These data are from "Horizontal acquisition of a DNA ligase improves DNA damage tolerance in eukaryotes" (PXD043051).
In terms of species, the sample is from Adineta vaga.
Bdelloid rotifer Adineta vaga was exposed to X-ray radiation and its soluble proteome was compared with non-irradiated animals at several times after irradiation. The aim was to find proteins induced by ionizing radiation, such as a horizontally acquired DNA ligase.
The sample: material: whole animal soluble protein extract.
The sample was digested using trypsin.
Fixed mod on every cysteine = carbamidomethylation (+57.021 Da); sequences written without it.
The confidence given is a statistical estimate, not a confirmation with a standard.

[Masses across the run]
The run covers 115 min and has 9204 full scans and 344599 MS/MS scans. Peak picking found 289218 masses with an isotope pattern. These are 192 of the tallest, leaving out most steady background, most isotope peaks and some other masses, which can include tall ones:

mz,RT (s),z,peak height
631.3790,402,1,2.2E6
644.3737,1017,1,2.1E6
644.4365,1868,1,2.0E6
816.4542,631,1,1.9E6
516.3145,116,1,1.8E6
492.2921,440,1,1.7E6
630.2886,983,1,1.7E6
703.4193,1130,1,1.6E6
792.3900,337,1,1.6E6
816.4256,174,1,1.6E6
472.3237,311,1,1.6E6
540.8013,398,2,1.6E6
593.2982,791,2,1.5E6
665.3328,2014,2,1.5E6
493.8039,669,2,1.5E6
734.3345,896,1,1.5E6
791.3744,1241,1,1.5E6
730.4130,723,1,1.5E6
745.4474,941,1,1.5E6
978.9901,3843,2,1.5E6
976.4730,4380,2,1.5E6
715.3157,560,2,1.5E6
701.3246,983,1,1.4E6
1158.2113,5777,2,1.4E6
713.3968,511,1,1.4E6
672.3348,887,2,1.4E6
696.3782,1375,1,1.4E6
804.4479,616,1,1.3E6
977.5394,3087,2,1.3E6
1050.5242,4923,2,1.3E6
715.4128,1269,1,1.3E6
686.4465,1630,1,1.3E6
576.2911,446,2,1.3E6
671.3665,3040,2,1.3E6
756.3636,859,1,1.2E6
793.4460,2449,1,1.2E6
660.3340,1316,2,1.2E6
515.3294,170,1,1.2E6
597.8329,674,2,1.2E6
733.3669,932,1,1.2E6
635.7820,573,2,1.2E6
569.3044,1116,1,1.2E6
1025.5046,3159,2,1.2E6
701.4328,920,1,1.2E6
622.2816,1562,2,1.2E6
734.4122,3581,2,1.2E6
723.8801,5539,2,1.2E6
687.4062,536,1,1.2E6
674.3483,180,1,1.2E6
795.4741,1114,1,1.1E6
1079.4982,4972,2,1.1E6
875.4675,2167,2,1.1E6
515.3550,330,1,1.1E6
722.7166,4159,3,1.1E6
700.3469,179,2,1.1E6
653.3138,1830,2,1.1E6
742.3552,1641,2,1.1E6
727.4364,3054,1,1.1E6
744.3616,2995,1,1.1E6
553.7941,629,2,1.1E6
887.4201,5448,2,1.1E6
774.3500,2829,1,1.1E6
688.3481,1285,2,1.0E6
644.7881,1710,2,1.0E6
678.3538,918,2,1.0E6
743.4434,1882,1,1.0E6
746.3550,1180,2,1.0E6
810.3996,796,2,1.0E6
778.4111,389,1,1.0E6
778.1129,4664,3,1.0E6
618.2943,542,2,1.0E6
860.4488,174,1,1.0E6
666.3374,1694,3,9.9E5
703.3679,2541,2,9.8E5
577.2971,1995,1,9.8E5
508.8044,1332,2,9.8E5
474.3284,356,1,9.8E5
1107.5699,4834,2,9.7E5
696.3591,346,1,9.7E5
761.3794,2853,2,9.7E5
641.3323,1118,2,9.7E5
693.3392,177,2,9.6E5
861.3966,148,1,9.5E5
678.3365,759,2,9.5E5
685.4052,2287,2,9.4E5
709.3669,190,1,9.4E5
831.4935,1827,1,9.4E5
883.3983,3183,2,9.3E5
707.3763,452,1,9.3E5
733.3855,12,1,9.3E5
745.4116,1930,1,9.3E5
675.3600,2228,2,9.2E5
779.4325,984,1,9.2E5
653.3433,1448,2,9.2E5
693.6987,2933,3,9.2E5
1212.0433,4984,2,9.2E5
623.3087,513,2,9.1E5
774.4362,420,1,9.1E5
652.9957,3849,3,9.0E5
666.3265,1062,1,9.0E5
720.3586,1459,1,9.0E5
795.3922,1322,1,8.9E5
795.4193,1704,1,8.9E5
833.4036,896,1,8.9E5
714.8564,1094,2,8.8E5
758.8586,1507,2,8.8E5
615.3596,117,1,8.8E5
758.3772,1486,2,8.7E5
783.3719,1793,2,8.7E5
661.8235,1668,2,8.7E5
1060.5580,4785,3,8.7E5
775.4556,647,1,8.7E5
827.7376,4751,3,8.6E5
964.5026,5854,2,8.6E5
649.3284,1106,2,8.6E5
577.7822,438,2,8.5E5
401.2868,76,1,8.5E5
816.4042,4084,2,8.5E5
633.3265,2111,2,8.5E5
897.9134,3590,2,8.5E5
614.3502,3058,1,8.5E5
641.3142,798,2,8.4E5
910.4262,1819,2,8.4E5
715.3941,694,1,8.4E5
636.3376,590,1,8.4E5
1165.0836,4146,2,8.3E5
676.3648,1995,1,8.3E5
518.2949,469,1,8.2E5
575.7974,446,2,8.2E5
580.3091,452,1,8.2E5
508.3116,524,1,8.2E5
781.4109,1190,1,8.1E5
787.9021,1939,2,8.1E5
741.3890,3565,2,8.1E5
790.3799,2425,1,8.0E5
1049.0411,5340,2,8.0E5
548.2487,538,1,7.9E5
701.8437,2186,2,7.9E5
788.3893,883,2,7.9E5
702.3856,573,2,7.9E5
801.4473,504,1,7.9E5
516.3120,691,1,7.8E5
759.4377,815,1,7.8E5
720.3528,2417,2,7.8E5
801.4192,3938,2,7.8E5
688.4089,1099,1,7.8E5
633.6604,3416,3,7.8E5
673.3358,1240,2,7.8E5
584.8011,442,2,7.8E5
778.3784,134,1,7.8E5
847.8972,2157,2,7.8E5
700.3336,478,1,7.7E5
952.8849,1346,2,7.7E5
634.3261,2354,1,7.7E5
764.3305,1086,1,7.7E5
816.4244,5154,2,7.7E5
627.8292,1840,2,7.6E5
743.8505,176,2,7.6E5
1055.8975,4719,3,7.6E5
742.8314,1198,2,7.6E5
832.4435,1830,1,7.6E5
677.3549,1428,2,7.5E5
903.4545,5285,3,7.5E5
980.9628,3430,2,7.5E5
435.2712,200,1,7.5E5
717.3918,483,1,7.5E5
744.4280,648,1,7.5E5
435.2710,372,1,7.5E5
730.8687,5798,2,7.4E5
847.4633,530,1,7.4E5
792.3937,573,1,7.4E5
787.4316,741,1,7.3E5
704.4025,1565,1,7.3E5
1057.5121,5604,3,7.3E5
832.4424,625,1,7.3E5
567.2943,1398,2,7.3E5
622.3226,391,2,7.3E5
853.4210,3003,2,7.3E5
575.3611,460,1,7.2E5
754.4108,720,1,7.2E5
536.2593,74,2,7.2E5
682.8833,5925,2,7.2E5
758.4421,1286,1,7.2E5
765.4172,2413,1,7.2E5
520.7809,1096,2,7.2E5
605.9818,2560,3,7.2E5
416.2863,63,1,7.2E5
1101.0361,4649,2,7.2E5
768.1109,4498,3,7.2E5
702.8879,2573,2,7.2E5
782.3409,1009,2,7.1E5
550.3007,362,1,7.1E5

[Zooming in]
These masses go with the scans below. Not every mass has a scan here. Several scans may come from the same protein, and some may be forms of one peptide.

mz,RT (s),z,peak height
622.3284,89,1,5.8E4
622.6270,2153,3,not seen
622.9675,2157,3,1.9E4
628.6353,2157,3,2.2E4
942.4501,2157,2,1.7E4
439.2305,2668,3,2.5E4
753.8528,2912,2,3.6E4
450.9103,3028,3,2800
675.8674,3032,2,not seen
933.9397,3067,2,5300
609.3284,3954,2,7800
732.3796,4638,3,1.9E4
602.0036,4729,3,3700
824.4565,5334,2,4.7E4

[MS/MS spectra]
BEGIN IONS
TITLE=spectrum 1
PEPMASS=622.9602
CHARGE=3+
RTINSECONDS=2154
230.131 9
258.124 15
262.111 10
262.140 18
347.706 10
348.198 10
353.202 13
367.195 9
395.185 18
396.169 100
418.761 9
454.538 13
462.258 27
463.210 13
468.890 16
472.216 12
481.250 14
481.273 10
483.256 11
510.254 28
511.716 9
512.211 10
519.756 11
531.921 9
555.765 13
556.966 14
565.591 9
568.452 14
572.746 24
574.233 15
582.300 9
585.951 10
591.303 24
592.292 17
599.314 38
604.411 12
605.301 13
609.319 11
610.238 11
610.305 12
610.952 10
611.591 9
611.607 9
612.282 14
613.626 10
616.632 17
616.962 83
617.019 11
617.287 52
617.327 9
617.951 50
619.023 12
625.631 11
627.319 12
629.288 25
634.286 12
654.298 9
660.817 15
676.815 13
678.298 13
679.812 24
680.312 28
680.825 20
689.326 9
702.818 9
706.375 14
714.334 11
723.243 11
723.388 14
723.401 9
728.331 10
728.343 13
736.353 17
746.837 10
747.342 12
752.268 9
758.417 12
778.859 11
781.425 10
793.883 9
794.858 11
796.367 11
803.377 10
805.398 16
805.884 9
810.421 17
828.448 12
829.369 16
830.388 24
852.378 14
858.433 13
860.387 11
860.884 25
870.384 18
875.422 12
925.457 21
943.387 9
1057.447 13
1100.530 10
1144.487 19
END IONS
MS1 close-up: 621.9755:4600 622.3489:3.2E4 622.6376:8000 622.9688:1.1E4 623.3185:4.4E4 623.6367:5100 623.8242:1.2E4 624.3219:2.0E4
Peak annotations: {"y_2 +DK": 262.14, "y_4 +SL": 462.26, "y_5 +H": 599.31, "y_6 +D": 714.33, "y_7 +D": 829.37, "y_8^2 +N": 472.22, "y_9 +N": 1057.45, "y_10 +S": 1144.49, "y_10^2": 572.75, "y_11^2 +L": 629.29, "y_12^2 +T": 679.81, "y_13^2 +I": 736.35, "y_15^3 +FH": 585.95, "b_3 +[Gln->pyro-Glu]-QFH": 396.17, "b_5 +IT": 610.31, "b_6 +L": 723.39, "b_7 +S": 810.42, "b_9^2 +NN": 519.76, "b_13^2": 746.84, "b_14^2 +L": 803.38, "b_15^2 +D": 860.88, "y_8-18^2": 463.21, "y_14-17^2": 796.37, "b_5-18": 592.29, "b_14-17^2": 794.86, "b_15-17^2": 852.38, "a_5": 582.30, "parent-18^3": 616.96, "parent-17^3": 617.29, "y_12^2 13C": 680.31, "b_13^2 13C": 747.34}
Proposed peptide: [Gln->pyro-Glu]-QFHITLSNNDDHSLDK (confidence 99%)

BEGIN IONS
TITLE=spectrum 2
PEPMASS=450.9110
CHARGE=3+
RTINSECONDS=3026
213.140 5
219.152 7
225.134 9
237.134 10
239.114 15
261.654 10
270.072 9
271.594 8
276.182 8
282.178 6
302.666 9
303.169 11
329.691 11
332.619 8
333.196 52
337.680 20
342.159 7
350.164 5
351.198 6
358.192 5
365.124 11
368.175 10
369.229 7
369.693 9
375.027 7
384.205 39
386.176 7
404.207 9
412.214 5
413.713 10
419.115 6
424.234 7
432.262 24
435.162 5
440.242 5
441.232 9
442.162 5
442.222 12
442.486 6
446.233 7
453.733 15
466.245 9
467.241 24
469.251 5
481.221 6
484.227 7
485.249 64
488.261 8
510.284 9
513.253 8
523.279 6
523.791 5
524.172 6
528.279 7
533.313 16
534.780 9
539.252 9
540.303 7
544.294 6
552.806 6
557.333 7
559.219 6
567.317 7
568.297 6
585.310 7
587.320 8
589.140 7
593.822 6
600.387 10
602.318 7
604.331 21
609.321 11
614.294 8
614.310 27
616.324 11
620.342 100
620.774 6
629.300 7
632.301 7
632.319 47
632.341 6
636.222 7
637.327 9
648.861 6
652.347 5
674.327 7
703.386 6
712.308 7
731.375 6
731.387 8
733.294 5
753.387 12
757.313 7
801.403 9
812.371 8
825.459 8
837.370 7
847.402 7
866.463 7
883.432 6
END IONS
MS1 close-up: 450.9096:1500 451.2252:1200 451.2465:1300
Peak annotations: {"y_2 +WK": 333.20, "y_3 +V": 432.26, "y_4 +T": 533.31, "y_5 +S": 620.34, "y_7 +FV": 866.46, "y_9^2 +HT": 552.81, "b_3 +FVH": 384.21, "b_4 +T": 485.25, "b_5 +F": 632.32, "b_6 +V": 731.39, "y_6-18^2": 351.20, "y_10-17^2": 593.82, "b_4-18": 467.24, "b_5-18": 614.31, "a_2": 219.15}
Proposed peptide: FVHTFVSTVWK (confidence 99%)

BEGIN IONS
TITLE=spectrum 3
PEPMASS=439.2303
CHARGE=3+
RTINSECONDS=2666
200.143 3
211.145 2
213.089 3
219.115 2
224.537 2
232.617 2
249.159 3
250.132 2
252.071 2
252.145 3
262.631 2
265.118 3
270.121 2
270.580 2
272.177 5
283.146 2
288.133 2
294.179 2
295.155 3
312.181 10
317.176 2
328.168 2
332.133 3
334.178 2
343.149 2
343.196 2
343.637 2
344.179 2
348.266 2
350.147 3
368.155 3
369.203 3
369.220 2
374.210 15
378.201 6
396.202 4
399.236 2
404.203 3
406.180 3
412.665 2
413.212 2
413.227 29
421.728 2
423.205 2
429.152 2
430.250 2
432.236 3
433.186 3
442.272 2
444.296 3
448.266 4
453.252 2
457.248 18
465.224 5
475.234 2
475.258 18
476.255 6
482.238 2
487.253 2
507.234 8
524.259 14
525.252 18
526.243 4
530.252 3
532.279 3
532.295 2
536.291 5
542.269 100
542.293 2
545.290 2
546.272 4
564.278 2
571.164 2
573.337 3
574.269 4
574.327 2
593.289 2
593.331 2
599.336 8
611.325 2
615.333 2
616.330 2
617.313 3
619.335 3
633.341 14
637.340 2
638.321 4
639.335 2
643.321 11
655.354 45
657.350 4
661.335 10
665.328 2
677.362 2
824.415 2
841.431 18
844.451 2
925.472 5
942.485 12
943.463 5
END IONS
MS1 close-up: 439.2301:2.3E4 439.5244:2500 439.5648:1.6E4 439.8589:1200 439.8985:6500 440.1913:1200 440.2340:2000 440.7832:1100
Peak annotations: {"y_2 +HR": 312.18, "y_3 +T": 413.23, "y_4 +E": 542.27, "y_5 +I": 655.35, "y_6 +W": 841.43, "y_7 +T": 942.49, "b_2 +PL": 211.15, "b_3 +Y": 374.21, "b_4 +T": 475.26, "b_5 +W": 661.34, "y_2-17": 295.16, "y_3-17": 396.20, "y_4-18": 524.26, "y_4-17": 525.25, "y_4-18^2": 262.63, "y_5-18": 637.34, "y_5-17": 638.32, "y_6-17": 824.42, "b_4-18": 457.25, "b_5-18": 643.32, "a_5": 633.34, "internal YT": 265.12, "internal TW": 288.13, "internal ETH-18": 350.15, "internal ETH": 368.16}
Proposed peptide: PLYTWIETHR (confidence 99%)

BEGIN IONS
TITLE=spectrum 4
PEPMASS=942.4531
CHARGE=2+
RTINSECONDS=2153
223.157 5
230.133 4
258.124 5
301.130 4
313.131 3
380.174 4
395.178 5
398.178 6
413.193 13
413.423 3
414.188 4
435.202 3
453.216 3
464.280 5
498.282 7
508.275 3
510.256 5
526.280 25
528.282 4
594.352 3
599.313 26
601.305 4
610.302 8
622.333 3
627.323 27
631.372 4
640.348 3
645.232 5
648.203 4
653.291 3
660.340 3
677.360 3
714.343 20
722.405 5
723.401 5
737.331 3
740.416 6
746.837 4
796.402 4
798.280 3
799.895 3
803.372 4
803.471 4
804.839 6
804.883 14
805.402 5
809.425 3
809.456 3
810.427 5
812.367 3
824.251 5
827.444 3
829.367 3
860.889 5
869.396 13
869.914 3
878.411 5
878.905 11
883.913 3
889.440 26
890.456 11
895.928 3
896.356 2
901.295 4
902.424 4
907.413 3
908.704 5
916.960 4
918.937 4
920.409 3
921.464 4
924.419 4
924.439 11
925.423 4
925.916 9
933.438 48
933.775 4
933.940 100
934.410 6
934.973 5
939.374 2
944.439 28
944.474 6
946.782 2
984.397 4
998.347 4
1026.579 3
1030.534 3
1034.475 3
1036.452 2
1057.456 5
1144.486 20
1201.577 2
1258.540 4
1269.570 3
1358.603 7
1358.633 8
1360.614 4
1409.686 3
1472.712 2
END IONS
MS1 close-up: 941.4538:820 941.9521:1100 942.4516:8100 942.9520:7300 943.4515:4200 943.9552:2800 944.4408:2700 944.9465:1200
Against scan 1, the neutral mass is about 17.03 Da heavier. Recurring here: that scan's y_5, y_6, y_7, y_9 and y_10. Moved by the same mass, divided by the ion's charge: that scan's b_3 to 413.19, b_5 to 627.32, b_6 to 740.42, b_7 to 827.44, b_15^2 to 869.40.
Peak annotations: {"y_5": 599.31, "y_6 +D": 714.34, "y_7 +D": 829.37, "y_9 +NN": 1057.46, "y_10 +S": 1144.49, "y_12 +TL": 1358.60, "y_14^2 +HI": 804.88, "y_15^2 +F": 878.41, "b_3 +QFH": 413.19, "b_4 +I": 526.28, "b_5 +T": 627.32, "b_6 +L": 740.42, "b_7 +S": 827.44, "b_15^2": 869.40, "y_15-17^2": 869.91, "b_2-18": 258.12, "b_3-18": 395.18, "b_5-17": 610.30, "b_6-18": 722.41, "b_7-18": 809.43, "b_13-17^2": 746.84, "b_14-17^2": 803.37, "b_15-17^2": 860.89, "a_4": 498.28, "parent-18^2": 933.44, "parent-17^2": 933.94}
Proposed peptide: QFHITLSNNDDHSLDK (confidence 99%)

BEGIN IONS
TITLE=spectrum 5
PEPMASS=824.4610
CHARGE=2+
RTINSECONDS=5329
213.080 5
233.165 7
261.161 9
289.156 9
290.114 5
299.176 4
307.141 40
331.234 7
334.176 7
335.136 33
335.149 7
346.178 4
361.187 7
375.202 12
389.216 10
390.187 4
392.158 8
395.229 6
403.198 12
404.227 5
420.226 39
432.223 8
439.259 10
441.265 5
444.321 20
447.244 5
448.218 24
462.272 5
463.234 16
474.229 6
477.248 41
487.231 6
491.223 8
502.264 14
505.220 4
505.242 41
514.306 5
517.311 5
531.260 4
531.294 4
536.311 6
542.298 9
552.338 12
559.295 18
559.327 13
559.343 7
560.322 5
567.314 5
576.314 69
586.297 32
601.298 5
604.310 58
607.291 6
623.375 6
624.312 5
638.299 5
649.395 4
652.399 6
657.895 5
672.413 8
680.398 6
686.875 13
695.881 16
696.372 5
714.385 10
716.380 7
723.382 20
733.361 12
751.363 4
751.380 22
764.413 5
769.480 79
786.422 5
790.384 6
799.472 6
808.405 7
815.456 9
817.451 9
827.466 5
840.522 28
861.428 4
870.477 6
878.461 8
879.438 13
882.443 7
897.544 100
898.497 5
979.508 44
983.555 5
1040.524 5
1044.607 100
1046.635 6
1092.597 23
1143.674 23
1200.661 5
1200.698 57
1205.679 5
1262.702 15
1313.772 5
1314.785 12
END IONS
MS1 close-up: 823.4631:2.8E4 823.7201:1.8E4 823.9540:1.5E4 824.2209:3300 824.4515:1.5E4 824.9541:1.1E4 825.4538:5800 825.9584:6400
Peak annotations: {"y_3 +IAK": 331.23, "y_4 +L": 444.32, "y_5 +D": 559.34, "y_7 +PI": 769.48, "y_8 +A": 840.52, "y_9 +G": 897.54, "y_10 +F": 1044.61, "y_11 +V": 1143.67, "y_12 +G": 1200.70, "y_13 +I": 1313.77, "b_4": 335.14, "b_5 +I": 448.22, "b_6 +G": 505.24, "b_7 +V": 604.31, "b_8 +F": 751.38, "b_9 +G": 808.41, "b_10 +A": 879.44, "b_6-18": 487.23, "b_7-18": 586.30, "b_8-18": 733.36, "b_9-18": 790.38, "b_10-18": 861.43, "a_4": 307.14, "a_5": 420.23, "a_6": 477.25, "a_7": 576.31, "a_8": 723.38, "parent-18^2": 815.46, "internal GYI": 334.18, "internal GVFG": 361.19, "internal VFGA": 375.20, "internal PIDL": 439.26, "internal PIDLI": 552.34, "internal PIDLIA": 623.38}
Proposed peptide: GGGYIGVFGAPIDLIAK (confidence 99%)

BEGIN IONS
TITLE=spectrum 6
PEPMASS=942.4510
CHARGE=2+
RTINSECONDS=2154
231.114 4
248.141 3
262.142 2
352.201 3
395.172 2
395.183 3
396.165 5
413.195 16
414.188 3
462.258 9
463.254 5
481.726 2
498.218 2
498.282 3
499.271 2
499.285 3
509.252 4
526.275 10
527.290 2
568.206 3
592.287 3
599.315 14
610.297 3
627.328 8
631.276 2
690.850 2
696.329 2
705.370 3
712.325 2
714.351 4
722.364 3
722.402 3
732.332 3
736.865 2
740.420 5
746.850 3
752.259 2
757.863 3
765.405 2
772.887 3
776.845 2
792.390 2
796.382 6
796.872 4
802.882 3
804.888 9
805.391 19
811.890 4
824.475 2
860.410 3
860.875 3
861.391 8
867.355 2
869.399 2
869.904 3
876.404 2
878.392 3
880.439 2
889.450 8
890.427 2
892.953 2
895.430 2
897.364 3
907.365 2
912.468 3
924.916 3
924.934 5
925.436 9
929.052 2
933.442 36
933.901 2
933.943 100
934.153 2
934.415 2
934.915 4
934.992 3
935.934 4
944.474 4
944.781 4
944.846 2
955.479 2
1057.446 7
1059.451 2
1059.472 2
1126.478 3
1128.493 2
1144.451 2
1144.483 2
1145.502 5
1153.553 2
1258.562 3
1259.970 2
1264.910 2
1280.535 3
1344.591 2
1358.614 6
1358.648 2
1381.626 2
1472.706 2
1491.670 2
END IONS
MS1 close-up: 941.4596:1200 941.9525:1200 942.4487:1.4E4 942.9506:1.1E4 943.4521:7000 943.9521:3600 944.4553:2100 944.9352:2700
Same precursor as scan 4 and at about the same time. Shared peaks include scan 4's b_6, b_15^2, y_5, y_6, y_9, y_10, y_12 and y_14^2.
Peak annotations: {"y_2 +DK": 262.14, "y_4 +SL": 462.26, "y_5 +H": 599.32, "y_6 +D": 714.35, "y_9 +NND": 1057.45, "y_10 +S": 1144.48, "y_12 +TL": 1358.61, "y_14^2 +HI": 804.89, "b_3 +QFH": 413.20, "b_4 +I": 526.28, "b_5 +T": 627.33, "b_6 +L": 740.42, "b_14^2": 811.89, "b_15^2 +D": 869.40, "y_6-18": 696.33, "y_10-18": 1126.48, "y_14-17^2": 796.38, "y_15-17^2": 869.90, "b_3-18": 395.18, "b_3-17": 396.17, "b_4-17": 509.25, "b_5-17": 610.30, "b_6-18": 722.40, "b_13-18": 1491.67, "b_14-18^2": 802.88, "b_15-17^2": 860.88, "a_2": 248.14, "a_4": 498.28, "parent-18^2": 933.44, "parent-17^2": 933.94, "internal HIT": 352.20, "internal FHIT": 499.27}
Proposed peptide: QFHITLSNNDDHSLDK (confidence 99%)

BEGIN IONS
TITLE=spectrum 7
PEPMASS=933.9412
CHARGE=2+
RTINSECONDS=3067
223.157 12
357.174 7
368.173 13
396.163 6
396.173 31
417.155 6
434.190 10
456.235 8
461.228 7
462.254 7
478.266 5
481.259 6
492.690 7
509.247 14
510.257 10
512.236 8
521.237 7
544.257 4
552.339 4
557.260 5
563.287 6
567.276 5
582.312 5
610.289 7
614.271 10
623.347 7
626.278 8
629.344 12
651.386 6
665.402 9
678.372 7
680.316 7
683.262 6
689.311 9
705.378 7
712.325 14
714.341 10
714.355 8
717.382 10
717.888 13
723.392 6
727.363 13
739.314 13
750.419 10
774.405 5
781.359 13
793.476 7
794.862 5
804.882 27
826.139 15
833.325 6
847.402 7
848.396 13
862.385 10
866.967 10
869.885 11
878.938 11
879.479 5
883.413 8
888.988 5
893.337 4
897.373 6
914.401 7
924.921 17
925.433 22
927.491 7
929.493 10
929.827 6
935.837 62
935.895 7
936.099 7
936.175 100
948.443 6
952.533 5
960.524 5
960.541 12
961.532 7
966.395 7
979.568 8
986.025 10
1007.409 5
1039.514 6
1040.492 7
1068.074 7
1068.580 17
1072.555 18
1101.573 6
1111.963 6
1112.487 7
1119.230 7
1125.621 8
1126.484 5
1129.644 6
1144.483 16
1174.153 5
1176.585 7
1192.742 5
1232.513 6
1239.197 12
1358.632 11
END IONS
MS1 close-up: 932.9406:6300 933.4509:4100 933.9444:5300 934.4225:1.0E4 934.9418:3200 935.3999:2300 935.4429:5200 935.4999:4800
The same neutral mass as scan 1, in a different charge state, but 15 min later. Recurring here: scan 1's b_3, b_6, y_4, y_6 and y_10.
Peak annotations: {"y_4": 462.25, "y_6 +DH": 714.34, "y_10": 1144.48, "y_12 +TL": 1358.63, "y_14^2 +HI": 804.88, "b_3 +[Gln->pyro-Glu]-QFH": 396.16, "b_4 +I": 509.25, "b_5 +T": 610.29, "b_6 +L": 723.39, "y_10-18": 1126.48, "y_13-18^2": 727.36, "b_6-18": 705.38, "b_11-17^2": 626.28, "b_14-17^2": 794.86, "a_3": 368.17, "parent-18^2": 924.92, "parent-17^2": 925.43}
Proposed peptide: [Gln->pyro-Glu]-QFHITLSNNDDHSLDK (confidence 90%)

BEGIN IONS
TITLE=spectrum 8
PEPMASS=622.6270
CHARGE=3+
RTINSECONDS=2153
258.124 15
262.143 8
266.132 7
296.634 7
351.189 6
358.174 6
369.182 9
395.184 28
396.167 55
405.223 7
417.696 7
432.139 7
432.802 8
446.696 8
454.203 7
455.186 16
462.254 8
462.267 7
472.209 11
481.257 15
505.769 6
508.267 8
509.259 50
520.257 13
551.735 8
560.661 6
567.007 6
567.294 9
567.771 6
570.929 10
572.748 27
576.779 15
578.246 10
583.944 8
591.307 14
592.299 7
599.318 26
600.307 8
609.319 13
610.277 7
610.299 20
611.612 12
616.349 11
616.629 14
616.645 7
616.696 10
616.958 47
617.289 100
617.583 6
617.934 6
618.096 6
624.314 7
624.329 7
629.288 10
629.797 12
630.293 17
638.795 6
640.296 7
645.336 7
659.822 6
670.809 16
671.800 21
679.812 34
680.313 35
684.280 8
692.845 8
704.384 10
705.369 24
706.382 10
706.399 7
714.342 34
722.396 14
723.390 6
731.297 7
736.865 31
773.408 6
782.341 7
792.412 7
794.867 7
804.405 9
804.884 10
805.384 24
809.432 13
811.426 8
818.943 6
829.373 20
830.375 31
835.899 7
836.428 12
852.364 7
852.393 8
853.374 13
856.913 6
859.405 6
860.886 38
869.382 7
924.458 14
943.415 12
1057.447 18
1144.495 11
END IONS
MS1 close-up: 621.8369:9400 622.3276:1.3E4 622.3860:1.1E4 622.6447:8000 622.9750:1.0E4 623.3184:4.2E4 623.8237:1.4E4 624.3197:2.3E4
Peak annotations: no ion series assigned
Proposed peptide: none found

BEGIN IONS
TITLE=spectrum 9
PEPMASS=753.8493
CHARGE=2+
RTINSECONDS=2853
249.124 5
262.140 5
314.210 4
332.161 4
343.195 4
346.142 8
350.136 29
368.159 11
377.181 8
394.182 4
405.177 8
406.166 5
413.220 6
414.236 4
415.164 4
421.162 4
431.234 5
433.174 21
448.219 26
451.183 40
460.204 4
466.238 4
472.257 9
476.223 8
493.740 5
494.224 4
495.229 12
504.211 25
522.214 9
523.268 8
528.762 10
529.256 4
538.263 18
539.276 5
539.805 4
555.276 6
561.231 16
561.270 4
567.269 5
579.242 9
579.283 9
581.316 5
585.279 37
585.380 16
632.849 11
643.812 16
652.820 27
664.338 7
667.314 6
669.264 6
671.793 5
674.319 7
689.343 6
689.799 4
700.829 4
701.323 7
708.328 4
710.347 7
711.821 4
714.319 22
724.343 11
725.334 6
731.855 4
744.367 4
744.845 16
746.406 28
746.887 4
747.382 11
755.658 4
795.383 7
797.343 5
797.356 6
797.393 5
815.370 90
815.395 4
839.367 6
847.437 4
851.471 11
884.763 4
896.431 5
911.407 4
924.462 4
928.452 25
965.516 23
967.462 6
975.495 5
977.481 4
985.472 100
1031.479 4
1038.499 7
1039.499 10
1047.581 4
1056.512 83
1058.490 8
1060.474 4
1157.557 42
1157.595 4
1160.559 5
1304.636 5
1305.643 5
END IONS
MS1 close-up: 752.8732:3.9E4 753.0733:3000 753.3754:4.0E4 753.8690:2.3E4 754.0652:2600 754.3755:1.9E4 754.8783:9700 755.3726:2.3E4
Peak annotations: {"y_2 +DK": 262.14, "y_3 +W": 448.22, "y_4 +H": 585.28, "y_5 +E": 714.32, "y_6 +T": 815.37, "y_7 +I": 928.45, "y_8 +G": 985.47, "y_9 +A": 1056.51, "y_9^2": 528.76, "y_10 +T": 1157.56, "y_10^2": 579.28, "y_11 +F": 1304.64, "y_11^2": 652.82, "b_3 +SDF": 350.14, "b_4 +T": 451.18, "b_5 +A": 522.21, "b_6 +G": 579.24, "y_4-18": 567.27, "y_6-18": 797.36, "y_8-18": 967.46, "y_9-18": 1038.50, "y_9-17": 1039.50, "y_11-18^2": 643.81, "y_12-18^2": 701.32, "b_4-18": 433.17, "b_5-18": 504.21, "b_6-18": 561.23, "b_7-18": 674.32, "b_12-18^2": 671.79, "a_5": 494.22, "parent-18^2": 744.85, "internal FT": 249.12, "internal TEH": 368.16, "internal FTAG": 377.18, "y_11 13C": 1305.64}
Proposed peptide: SDFTAGITEHWDK (confidence 99%)

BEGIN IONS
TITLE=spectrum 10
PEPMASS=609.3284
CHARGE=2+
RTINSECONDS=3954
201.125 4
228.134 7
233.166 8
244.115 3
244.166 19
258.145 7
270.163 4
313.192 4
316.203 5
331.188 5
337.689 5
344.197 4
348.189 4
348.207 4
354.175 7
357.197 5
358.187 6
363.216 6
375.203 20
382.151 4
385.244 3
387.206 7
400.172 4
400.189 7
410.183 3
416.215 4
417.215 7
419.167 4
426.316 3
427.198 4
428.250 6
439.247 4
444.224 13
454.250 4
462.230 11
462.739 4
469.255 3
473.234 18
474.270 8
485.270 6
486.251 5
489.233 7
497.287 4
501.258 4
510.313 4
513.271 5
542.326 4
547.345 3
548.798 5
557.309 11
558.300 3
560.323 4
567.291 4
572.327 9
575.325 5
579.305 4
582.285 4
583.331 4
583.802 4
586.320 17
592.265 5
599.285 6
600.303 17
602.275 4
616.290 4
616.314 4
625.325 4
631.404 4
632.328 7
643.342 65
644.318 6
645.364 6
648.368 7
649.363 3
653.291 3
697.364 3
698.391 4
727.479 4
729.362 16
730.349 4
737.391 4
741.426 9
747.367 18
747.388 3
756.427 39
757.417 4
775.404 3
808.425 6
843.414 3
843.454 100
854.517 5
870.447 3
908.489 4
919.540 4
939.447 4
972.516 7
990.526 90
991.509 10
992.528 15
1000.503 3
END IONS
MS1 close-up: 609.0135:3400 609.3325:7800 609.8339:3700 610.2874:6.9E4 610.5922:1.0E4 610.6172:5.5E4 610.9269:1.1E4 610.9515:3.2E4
Peak annotations: {"y_2 +PK": 244.17, "y_4 +GD": 416.22, "y_5 +G": 473.23, "y_6 +L": 586.32, "y_7 +G": 643.34, "y_8 +L": 756.43, "y_9 +S": 843.45, "y_10 +F": 990.53, "b_2 +NI": 228.13, "b_3 +F": 375.20, "b_4 +S": 462.23, "b_5 +L": 575.33, "y_7-18": 625.33, "y_10-18": 972.52, "b_3-18": 357.20, "b_4-18": 444.22, "b_5-18": 557.31, "b_5-17": 558.30, "internal SL": 201.13, "internal SLG": 258.15}
Proposed peptide: NIFSLGLGGDPK (confidence 99%)

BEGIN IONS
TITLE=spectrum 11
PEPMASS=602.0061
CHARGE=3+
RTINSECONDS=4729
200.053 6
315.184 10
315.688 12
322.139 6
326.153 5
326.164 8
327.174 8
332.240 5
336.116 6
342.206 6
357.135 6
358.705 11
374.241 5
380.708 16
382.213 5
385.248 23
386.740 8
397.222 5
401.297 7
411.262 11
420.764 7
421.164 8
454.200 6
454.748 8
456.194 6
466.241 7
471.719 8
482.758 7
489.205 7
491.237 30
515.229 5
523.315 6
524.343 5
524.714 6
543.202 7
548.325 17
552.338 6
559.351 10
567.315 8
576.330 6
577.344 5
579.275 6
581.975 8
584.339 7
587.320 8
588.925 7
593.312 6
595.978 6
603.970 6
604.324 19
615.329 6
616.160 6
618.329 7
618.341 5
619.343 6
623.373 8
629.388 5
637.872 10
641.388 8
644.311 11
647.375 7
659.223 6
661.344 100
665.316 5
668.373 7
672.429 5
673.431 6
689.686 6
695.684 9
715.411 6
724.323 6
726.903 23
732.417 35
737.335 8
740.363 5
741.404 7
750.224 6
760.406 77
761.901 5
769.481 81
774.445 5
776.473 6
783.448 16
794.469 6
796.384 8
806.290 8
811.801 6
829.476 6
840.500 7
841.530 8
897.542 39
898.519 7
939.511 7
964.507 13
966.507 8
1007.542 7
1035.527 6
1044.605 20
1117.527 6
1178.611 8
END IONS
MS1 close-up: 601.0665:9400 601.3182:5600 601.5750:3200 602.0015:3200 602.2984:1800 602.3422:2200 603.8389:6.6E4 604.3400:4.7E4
Against scan 5, the neutral mass is about 156.09 Da heavier. The peaks in common include scan 5's y_5, y_7, y_9 and y_10. Shifted by that mass: that scan's b_4 to 491.24 (b_5 here), b_6 to 661.34 (b_7 here), b_7 to 760.41 (b_8 here), b_9 to 964.51 (b_10 here), b_10 to 1035.53 (b_11 here).
Peak annotations: {"y_5": 559.35, "y_6 +I": 672.43, "y_7 +P": 769.48, "y_7^2": 385.25, "y_8^2 +A": 420.76, "y_9 +G": 897.54, "y_10 +F": 1044.61, "b_5": 491.24, "b_6 +I": 604.32, "b_7 +G": 661.34, "b_8 +V": 760.41, "b_8^2": 380.71, "b_10 +FG": 964.51, "b_10^2": 482.76, "b_11 +A": 1035.53, "b_7-17": 644.31, "a_6": 576.33, "a_8": 732.42, "a_11": 1007.54, "internal PIDLI": 552.34, "internal PIDLIA": 623.37}
Proposed peptide: RGGGYIGVFGAPIDLIAK (confidence 99%)

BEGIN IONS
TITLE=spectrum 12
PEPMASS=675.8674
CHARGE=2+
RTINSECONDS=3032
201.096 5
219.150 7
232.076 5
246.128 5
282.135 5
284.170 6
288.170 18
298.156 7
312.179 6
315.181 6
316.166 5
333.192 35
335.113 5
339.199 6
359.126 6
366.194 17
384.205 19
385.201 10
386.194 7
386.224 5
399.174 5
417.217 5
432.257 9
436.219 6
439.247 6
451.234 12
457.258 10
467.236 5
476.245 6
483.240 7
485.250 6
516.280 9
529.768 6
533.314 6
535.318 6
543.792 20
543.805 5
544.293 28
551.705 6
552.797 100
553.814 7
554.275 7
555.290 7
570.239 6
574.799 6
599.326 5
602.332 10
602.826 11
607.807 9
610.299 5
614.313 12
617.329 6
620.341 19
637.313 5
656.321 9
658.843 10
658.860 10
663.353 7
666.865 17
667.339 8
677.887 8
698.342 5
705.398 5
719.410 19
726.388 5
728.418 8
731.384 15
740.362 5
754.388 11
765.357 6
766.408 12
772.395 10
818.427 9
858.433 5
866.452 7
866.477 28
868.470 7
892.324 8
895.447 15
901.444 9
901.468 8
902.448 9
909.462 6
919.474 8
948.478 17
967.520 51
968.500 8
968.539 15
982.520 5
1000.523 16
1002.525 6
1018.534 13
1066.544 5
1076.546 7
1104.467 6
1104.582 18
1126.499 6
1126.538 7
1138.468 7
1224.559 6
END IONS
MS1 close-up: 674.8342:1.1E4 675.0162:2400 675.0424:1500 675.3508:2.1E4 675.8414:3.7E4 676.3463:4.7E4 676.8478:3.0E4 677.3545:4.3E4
The same neutral mass as scan 2, in a different charge state and at about the same time. Recurring here: that scan's b_4, b_6, y_2, y_3, y_4, y_5, y_7 and y_9^2.
Peak annotations: {"y_2 +WK": 333.19, "y_3 +V": 432.26, "y_4 +T": 533.31, "y_5 +S": 620.34, "y_6 +V": 719.41, "y_7 +F": 866.48, "y_8 +T": 967.52, "y_9 +H": 1104.58, "y_9^2": 552.80, "y_10^2 +V": 602.33, "b_3 +FVH": 384.21, "b_4 +T": 485.25, "b_6 +FV": 731.38, "b_6^2": 366.19, "b_7 +S": 818.43, "b_8 +T": 919.47, "b_9 +V": 1018.53, "y_2-18": 315.18, "y_2-17": 316.17, "y_4-17": 516.28, "y_9-18^2": 543.79, "b_4-18": 467.24, "b_5-18": 614.31, "b_8-18": 901.47, "b_8-18^2": 451.23, "b_9-18": 1000.52, "a_2": 219.15, "a_4": 457.26, "parent-18^2": 666.87, "parent-17^2": 667.34}
Proposed peptide: FVHTFVSTVWK (confidence 99%)

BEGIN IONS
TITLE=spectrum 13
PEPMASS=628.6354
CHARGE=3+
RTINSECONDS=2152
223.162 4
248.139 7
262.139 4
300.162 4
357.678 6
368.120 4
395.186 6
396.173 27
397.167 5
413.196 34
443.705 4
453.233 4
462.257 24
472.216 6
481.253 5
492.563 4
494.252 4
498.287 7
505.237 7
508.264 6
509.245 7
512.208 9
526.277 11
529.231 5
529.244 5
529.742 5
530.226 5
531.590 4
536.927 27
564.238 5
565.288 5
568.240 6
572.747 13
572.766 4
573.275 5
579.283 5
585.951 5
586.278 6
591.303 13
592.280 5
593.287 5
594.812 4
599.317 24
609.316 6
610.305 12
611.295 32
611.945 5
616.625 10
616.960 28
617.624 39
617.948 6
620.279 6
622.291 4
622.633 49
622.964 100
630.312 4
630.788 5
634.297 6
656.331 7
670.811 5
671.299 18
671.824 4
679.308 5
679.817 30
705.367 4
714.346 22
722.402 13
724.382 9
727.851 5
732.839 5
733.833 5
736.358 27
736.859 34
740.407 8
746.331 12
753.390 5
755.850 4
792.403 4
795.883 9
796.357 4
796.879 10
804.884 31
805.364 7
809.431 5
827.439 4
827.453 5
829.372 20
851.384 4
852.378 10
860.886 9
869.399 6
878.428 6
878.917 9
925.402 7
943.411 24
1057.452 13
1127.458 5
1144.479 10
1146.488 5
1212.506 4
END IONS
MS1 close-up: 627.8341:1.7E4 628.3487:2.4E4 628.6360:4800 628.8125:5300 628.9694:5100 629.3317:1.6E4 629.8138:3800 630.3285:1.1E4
The same neutral mass as scan 6, in a different charge state and at about the same time. The peaks in common include that scan's b_15^2, y_2, y_4, y_5, y_6, y_9, y_10 and y_14^2.
Peak annotations: {"y_2 +DK": 262.14, "y_4 +SL": 462.26, "y_5 +H": 599.32, "y_5^2": 300.16, "y_6 +D": 714.35, "y_6^2": 357.68, "y_7 +D": 829.37, "y_8 +N": 943.41, "y_8^2": 472.22, "y_9 +N": 1057.45, "y_9^2": 529.23, "y_10 +S": 1144.48, "y_10^2": 572.75, "y_12^2 +TL": 679.82, "y_13^2 +I": 736.36, "y_14^2 +H": 804.88, "y_14^3": 536.93, "y_15^2 +F": 878.43, "y_15^3": 585.95, "b_3 +QFH": 413.20, "b_4 +I": 526.28, "b_6 +TL": 740.41, "b_7 +S": 827.44, "b_15^2": 869.40, "y_8-18": 925.40, "y_10-17": 1127.46, "y_10-17^2": 564.24, "y_11-18^2": 620.28, "y_12-18^2": 670.81, "y_12-17^2": 671.30, "y_13-17^2": 727.85, "y_14-18^2": 795.88, "y_14-17^2": 796.36, "b_3-18": 395.19, "b_3-17": 396.17, "b_4-18": 508.26, "b_4-17": 509.25, "b_5-18": 609.32, "b_5-17": 610.31, "b_6-18": 722.40, "b_7-18": 809.43, "b_11-18^2": 634.30, "b_13-18^2": 746.33, "b_15-17^2": 860.89, "a_2": 248.14, "a_4": 498.29, "parent-18^3": 622.63, "parent-17^3": 622.96, "internal DDH": 368.12, "y_13^2 13C": 736.86}
Proposed peptide: QFHITLSNNDDHSLDK (confidence 99%)

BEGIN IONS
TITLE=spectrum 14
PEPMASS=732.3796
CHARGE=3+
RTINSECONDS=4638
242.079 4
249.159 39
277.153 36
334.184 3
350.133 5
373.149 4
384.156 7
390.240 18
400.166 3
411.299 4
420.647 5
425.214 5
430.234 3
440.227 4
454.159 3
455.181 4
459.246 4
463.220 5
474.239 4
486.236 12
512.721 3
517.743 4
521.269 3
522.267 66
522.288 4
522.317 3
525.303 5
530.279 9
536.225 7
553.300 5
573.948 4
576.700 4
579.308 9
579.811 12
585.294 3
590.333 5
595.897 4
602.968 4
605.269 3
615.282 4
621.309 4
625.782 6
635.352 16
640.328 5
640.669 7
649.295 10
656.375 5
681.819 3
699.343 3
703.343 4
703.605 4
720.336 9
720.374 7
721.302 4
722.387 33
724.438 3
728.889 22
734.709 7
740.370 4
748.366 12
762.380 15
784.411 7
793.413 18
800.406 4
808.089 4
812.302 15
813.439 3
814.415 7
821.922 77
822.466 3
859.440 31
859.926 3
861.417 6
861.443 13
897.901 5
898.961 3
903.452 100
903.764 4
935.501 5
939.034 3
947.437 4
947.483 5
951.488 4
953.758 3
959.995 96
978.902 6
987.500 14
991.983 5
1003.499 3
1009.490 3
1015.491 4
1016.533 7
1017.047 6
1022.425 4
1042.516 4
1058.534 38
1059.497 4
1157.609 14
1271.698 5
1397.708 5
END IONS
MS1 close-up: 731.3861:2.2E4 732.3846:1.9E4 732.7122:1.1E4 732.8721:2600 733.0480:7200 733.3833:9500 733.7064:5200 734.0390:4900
Peak annotations: {"y_12^2": 728.89, "y_13^2 +E": 793.41, "y_14^2 +G": 821.92, "y_15^2 +Y": 903.45, "y_16^2 +L": 960.00, "y_16^3": 640.33, "y_17^2 +I": 1016.53, "b_2 +YI": 277.15, "b_3 +L": 390.24, "b_4 +Y": 553.30, "y_12-17^2": 720.37, "y_13-18^2": 784.41, "b_16-18^2": 951.49, "a_2": 249.16, "internal YGE": 350.13, "internal GEW": 373.15, "internal LYGE": 463.22}
Proposed peptide: YILYGEWVVAQHSIPYTR (confidence 90%)

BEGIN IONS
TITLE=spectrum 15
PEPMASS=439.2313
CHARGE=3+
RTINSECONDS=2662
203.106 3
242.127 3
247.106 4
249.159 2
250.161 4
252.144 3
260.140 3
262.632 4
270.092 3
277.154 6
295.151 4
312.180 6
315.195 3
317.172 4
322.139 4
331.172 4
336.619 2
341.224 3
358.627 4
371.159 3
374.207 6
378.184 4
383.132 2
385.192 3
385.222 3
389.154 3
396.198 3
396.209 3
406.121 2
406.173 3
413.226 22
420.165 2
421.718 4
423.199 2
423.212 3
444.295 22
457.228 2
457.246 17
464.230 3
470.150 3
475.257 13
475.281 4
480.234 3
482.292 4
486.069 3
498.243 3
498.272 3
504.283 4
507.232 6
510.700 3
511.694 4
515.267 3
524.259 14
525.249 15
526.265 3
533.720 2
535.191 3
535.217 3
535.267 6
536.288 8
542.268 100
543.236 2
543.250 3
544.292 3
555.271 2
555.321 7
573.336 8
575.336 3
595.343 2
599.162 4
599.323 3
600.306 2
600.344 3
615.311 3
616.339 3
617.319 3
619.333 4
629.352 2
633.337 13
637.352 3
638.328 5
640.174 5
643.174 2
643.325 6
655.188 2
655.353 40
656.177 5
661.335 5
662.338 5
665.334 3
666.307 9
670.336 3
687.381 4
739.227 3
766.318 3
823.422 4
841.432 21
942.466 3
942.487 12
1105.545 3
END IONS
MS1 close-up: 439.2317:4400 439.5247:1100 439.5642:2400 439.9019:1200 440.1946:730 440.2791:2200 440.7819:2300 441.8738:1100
The same precursor as scan 3 and at about the same time. Recurring here: that scan's b_4, b_5, y_2, y_3, y_4, y_5, y_6 and y_7.
Peak annotations: {"y_2 +HR": 312.18, "y_3 +T": 413.23, "y_4 +E": 542.27, "y_5 +I": 655.35, "y_6 +W": 841.43, "y_7 +T": 942.49, "y_8 +Y": 1105.55, "b_3 +PLY": 374.21, "b_4 +T": 475.26, "b_5 +W": 661.34, "y_2-17": 295.15, "y_3-17": 396.20, "y_4-18": 524.26, "y_4-18^2": 262.63, "y_5-17": 638.33, "y_6-18": 823.42, "b_4-18": 457.25, "b_5-18": 643.33, "a_5": 633.34, "internal LY-28": 249.16, "internal LY": 277.15}
Proposed peptide: PLYTWIETHR (confidence 99%)

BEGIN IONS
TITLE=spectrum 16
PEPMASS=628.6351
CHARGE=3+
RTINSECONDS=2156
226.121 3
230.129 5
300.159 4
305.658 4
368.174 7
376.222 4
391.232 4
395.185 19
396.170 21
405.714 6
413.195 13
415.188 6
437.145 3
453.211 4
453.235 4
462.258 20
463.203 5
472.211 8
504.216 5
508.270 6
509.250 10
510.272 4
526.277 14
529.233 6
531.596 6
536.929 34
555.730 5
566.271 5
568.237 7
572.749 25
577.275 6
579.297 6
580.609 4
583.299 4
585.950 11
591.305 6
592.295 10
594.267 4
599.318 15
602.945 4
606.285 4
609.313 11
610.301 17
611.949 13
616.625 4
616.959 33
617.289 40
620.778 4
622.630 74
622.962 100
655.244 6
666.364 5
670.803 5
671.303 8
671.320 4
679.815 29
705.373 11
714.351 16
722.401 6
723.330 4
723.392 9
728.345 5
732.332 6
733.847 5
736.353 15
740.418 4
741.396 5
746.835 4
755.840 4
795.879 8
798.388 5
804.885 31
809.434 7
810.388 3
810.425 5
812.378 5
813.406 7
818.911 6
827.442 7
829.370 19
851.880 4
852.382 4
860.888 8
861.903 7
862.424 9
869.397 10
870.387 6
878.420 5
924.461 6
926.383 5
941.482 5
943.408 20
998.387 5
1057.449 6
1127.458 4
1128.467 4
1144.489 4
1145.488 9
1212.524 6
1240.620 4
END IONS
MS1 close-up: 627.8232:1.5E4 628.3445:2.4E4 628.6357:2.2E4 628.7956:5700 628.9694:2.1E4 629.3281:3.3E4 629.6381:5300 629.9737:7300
Same precursor as scan 13 and at about the same time. Shared peaks include that scan's y_10, y_10^2, y_12^2, y_13^2, y_14^2, y_14^3, y_15^2 and y_15^3.
Peak annotations: {"y_4": 462.26, "y_5 +H": 599.32, "y_5^2": 300.16, "y_6 +D": 714.35, "y_7 +D": 829.37, "y_7^2": 415.19, "y_8 +N": 943.41, "y_8^2": 472.21, "y_9 +N": 1057.45, "y_9^2": 529.23, "y_10 +S": 1144.49, "y_10^2": 572.75, "y_12^2 +TL": 679.82, "y_13^2 +I": 736.35, "y_14^2 +H": 804.89, "y_14^3": 536.93, "y_15^2 +F": 878.42, "y_15^3": 585.95, "b_3 +QFH": 413.20, "b_4 +I": 526.28, "b_6 +TL": 740.42, "b_7 +S": 827.44, "b_8 +N": 941.48, "b_15^2": 869.40, "y_8-17": 926.38, "y_8-18^2": 463.20, "y_10-17": 1127.46, "y_11-17^2": 620.78, "y_12-18^2": 670.80, "y_12-17^2": 671.30, "y_14-18^2": 795.88, "b_3-18": 395.19, "b_3-17": 396.17, "b_4-18": 508.27, "b_4-17": 509.25, "b_5-18": 609.31, "b_5-17": 610.30, "b_5-17^2": 305.66, "b_6-18": 722.40, "b_6-17": 723.39, "b_7-18": 809.43, "b_7-17": 810.43, "b_7-17^2": 405.71, "b_8-17": 924.46, "b_10-17^2": 577.28, "b_13-17^2": 746.84, "b_15-17^2": 860.89, "parent-18^3": 622.63, "parent-17^3": 622.96, "internal DHSL": 453.21, "y_10-17 13C": 1128.47}
Proposed peptide: QFHITLSNNDDHSLDK (confidence 99%)

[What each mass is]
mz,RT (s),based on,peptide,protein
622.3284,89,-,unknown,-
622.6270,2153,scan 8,unknown,-
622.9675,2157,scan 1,[Gln->pyro-Glu]-QFHITLSNNDDHSLDK,Tyrosine specific protein phosphatases domain-containing protein (A0A815PKS3)
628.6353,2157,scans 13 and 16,QFHITLSNNDDHSLDK,Tyrosine specific protein phosphatases domain-containing protein (A0A815PKS3)
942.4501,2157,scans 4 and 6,QFHITLSNNDDHSLDK,Tyrosine specific protein phosphatases domain-containing protein (A0A815PKS3)
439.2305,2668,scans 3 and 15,PLYTWIETHR,a variant or close relative of Tyrosine specific protein phosphatases domain-containing protein (A0A815PKS3)
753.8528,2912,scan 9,SDFTAGITEHWDK,a variant or close relative of Tyrosine specific protein phosphatases domain-containing protein (A0A815PKS3)
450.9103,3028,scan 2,FVHTFVSTVWK,a variant or close relative of Tyrosine specific protein phosphatases domain-containing protein (A0A815PKS3)
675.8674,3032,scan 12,FVHTFVSTVWK,a variant or close relative of Tyrosine specific protein phosphatases domain-containing protein (A0A815PKS3)
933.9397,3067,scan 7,[Gln->pyro-Glu]-QFHITLSNNDDHSLDK,Tyrosine specific protein phosphatases domain-containing protein (A0A815PKS3)
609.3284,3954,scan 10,NIFSLGLGGDPK,a variant or close relative of Tyrosine specific protein phosphatases domain-containing protein (A0A815PKS3)
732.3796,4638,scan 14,YILYGEWVVAQHSIPYTR,a variant or close relative of Tyrosine specific protein phosphatases domain-containing protein (A0A815PKS3)
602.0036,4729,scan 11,RGGGYIGVFGAPIDLIAK,Tyrosine specific protein phosphatases domain-containing protein (A0A815PKS3)
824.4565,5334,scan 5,GGGYIGVFGAPIDLIAK,Tyrosine specific protein phosphatases domain-containing protein (A0A815PKS3)

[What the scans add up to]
- Scans 1, 2, 3, 4, 5, 6, 7, 9, 10, 11, 12, 13, 14, 15 and 16: 8 peptides of Tyrosine specific protein phosphatases domain-containing protein (XAT740_LOCUS36820, A0A815PKS3, Adineta ricciae) or of its close relatives.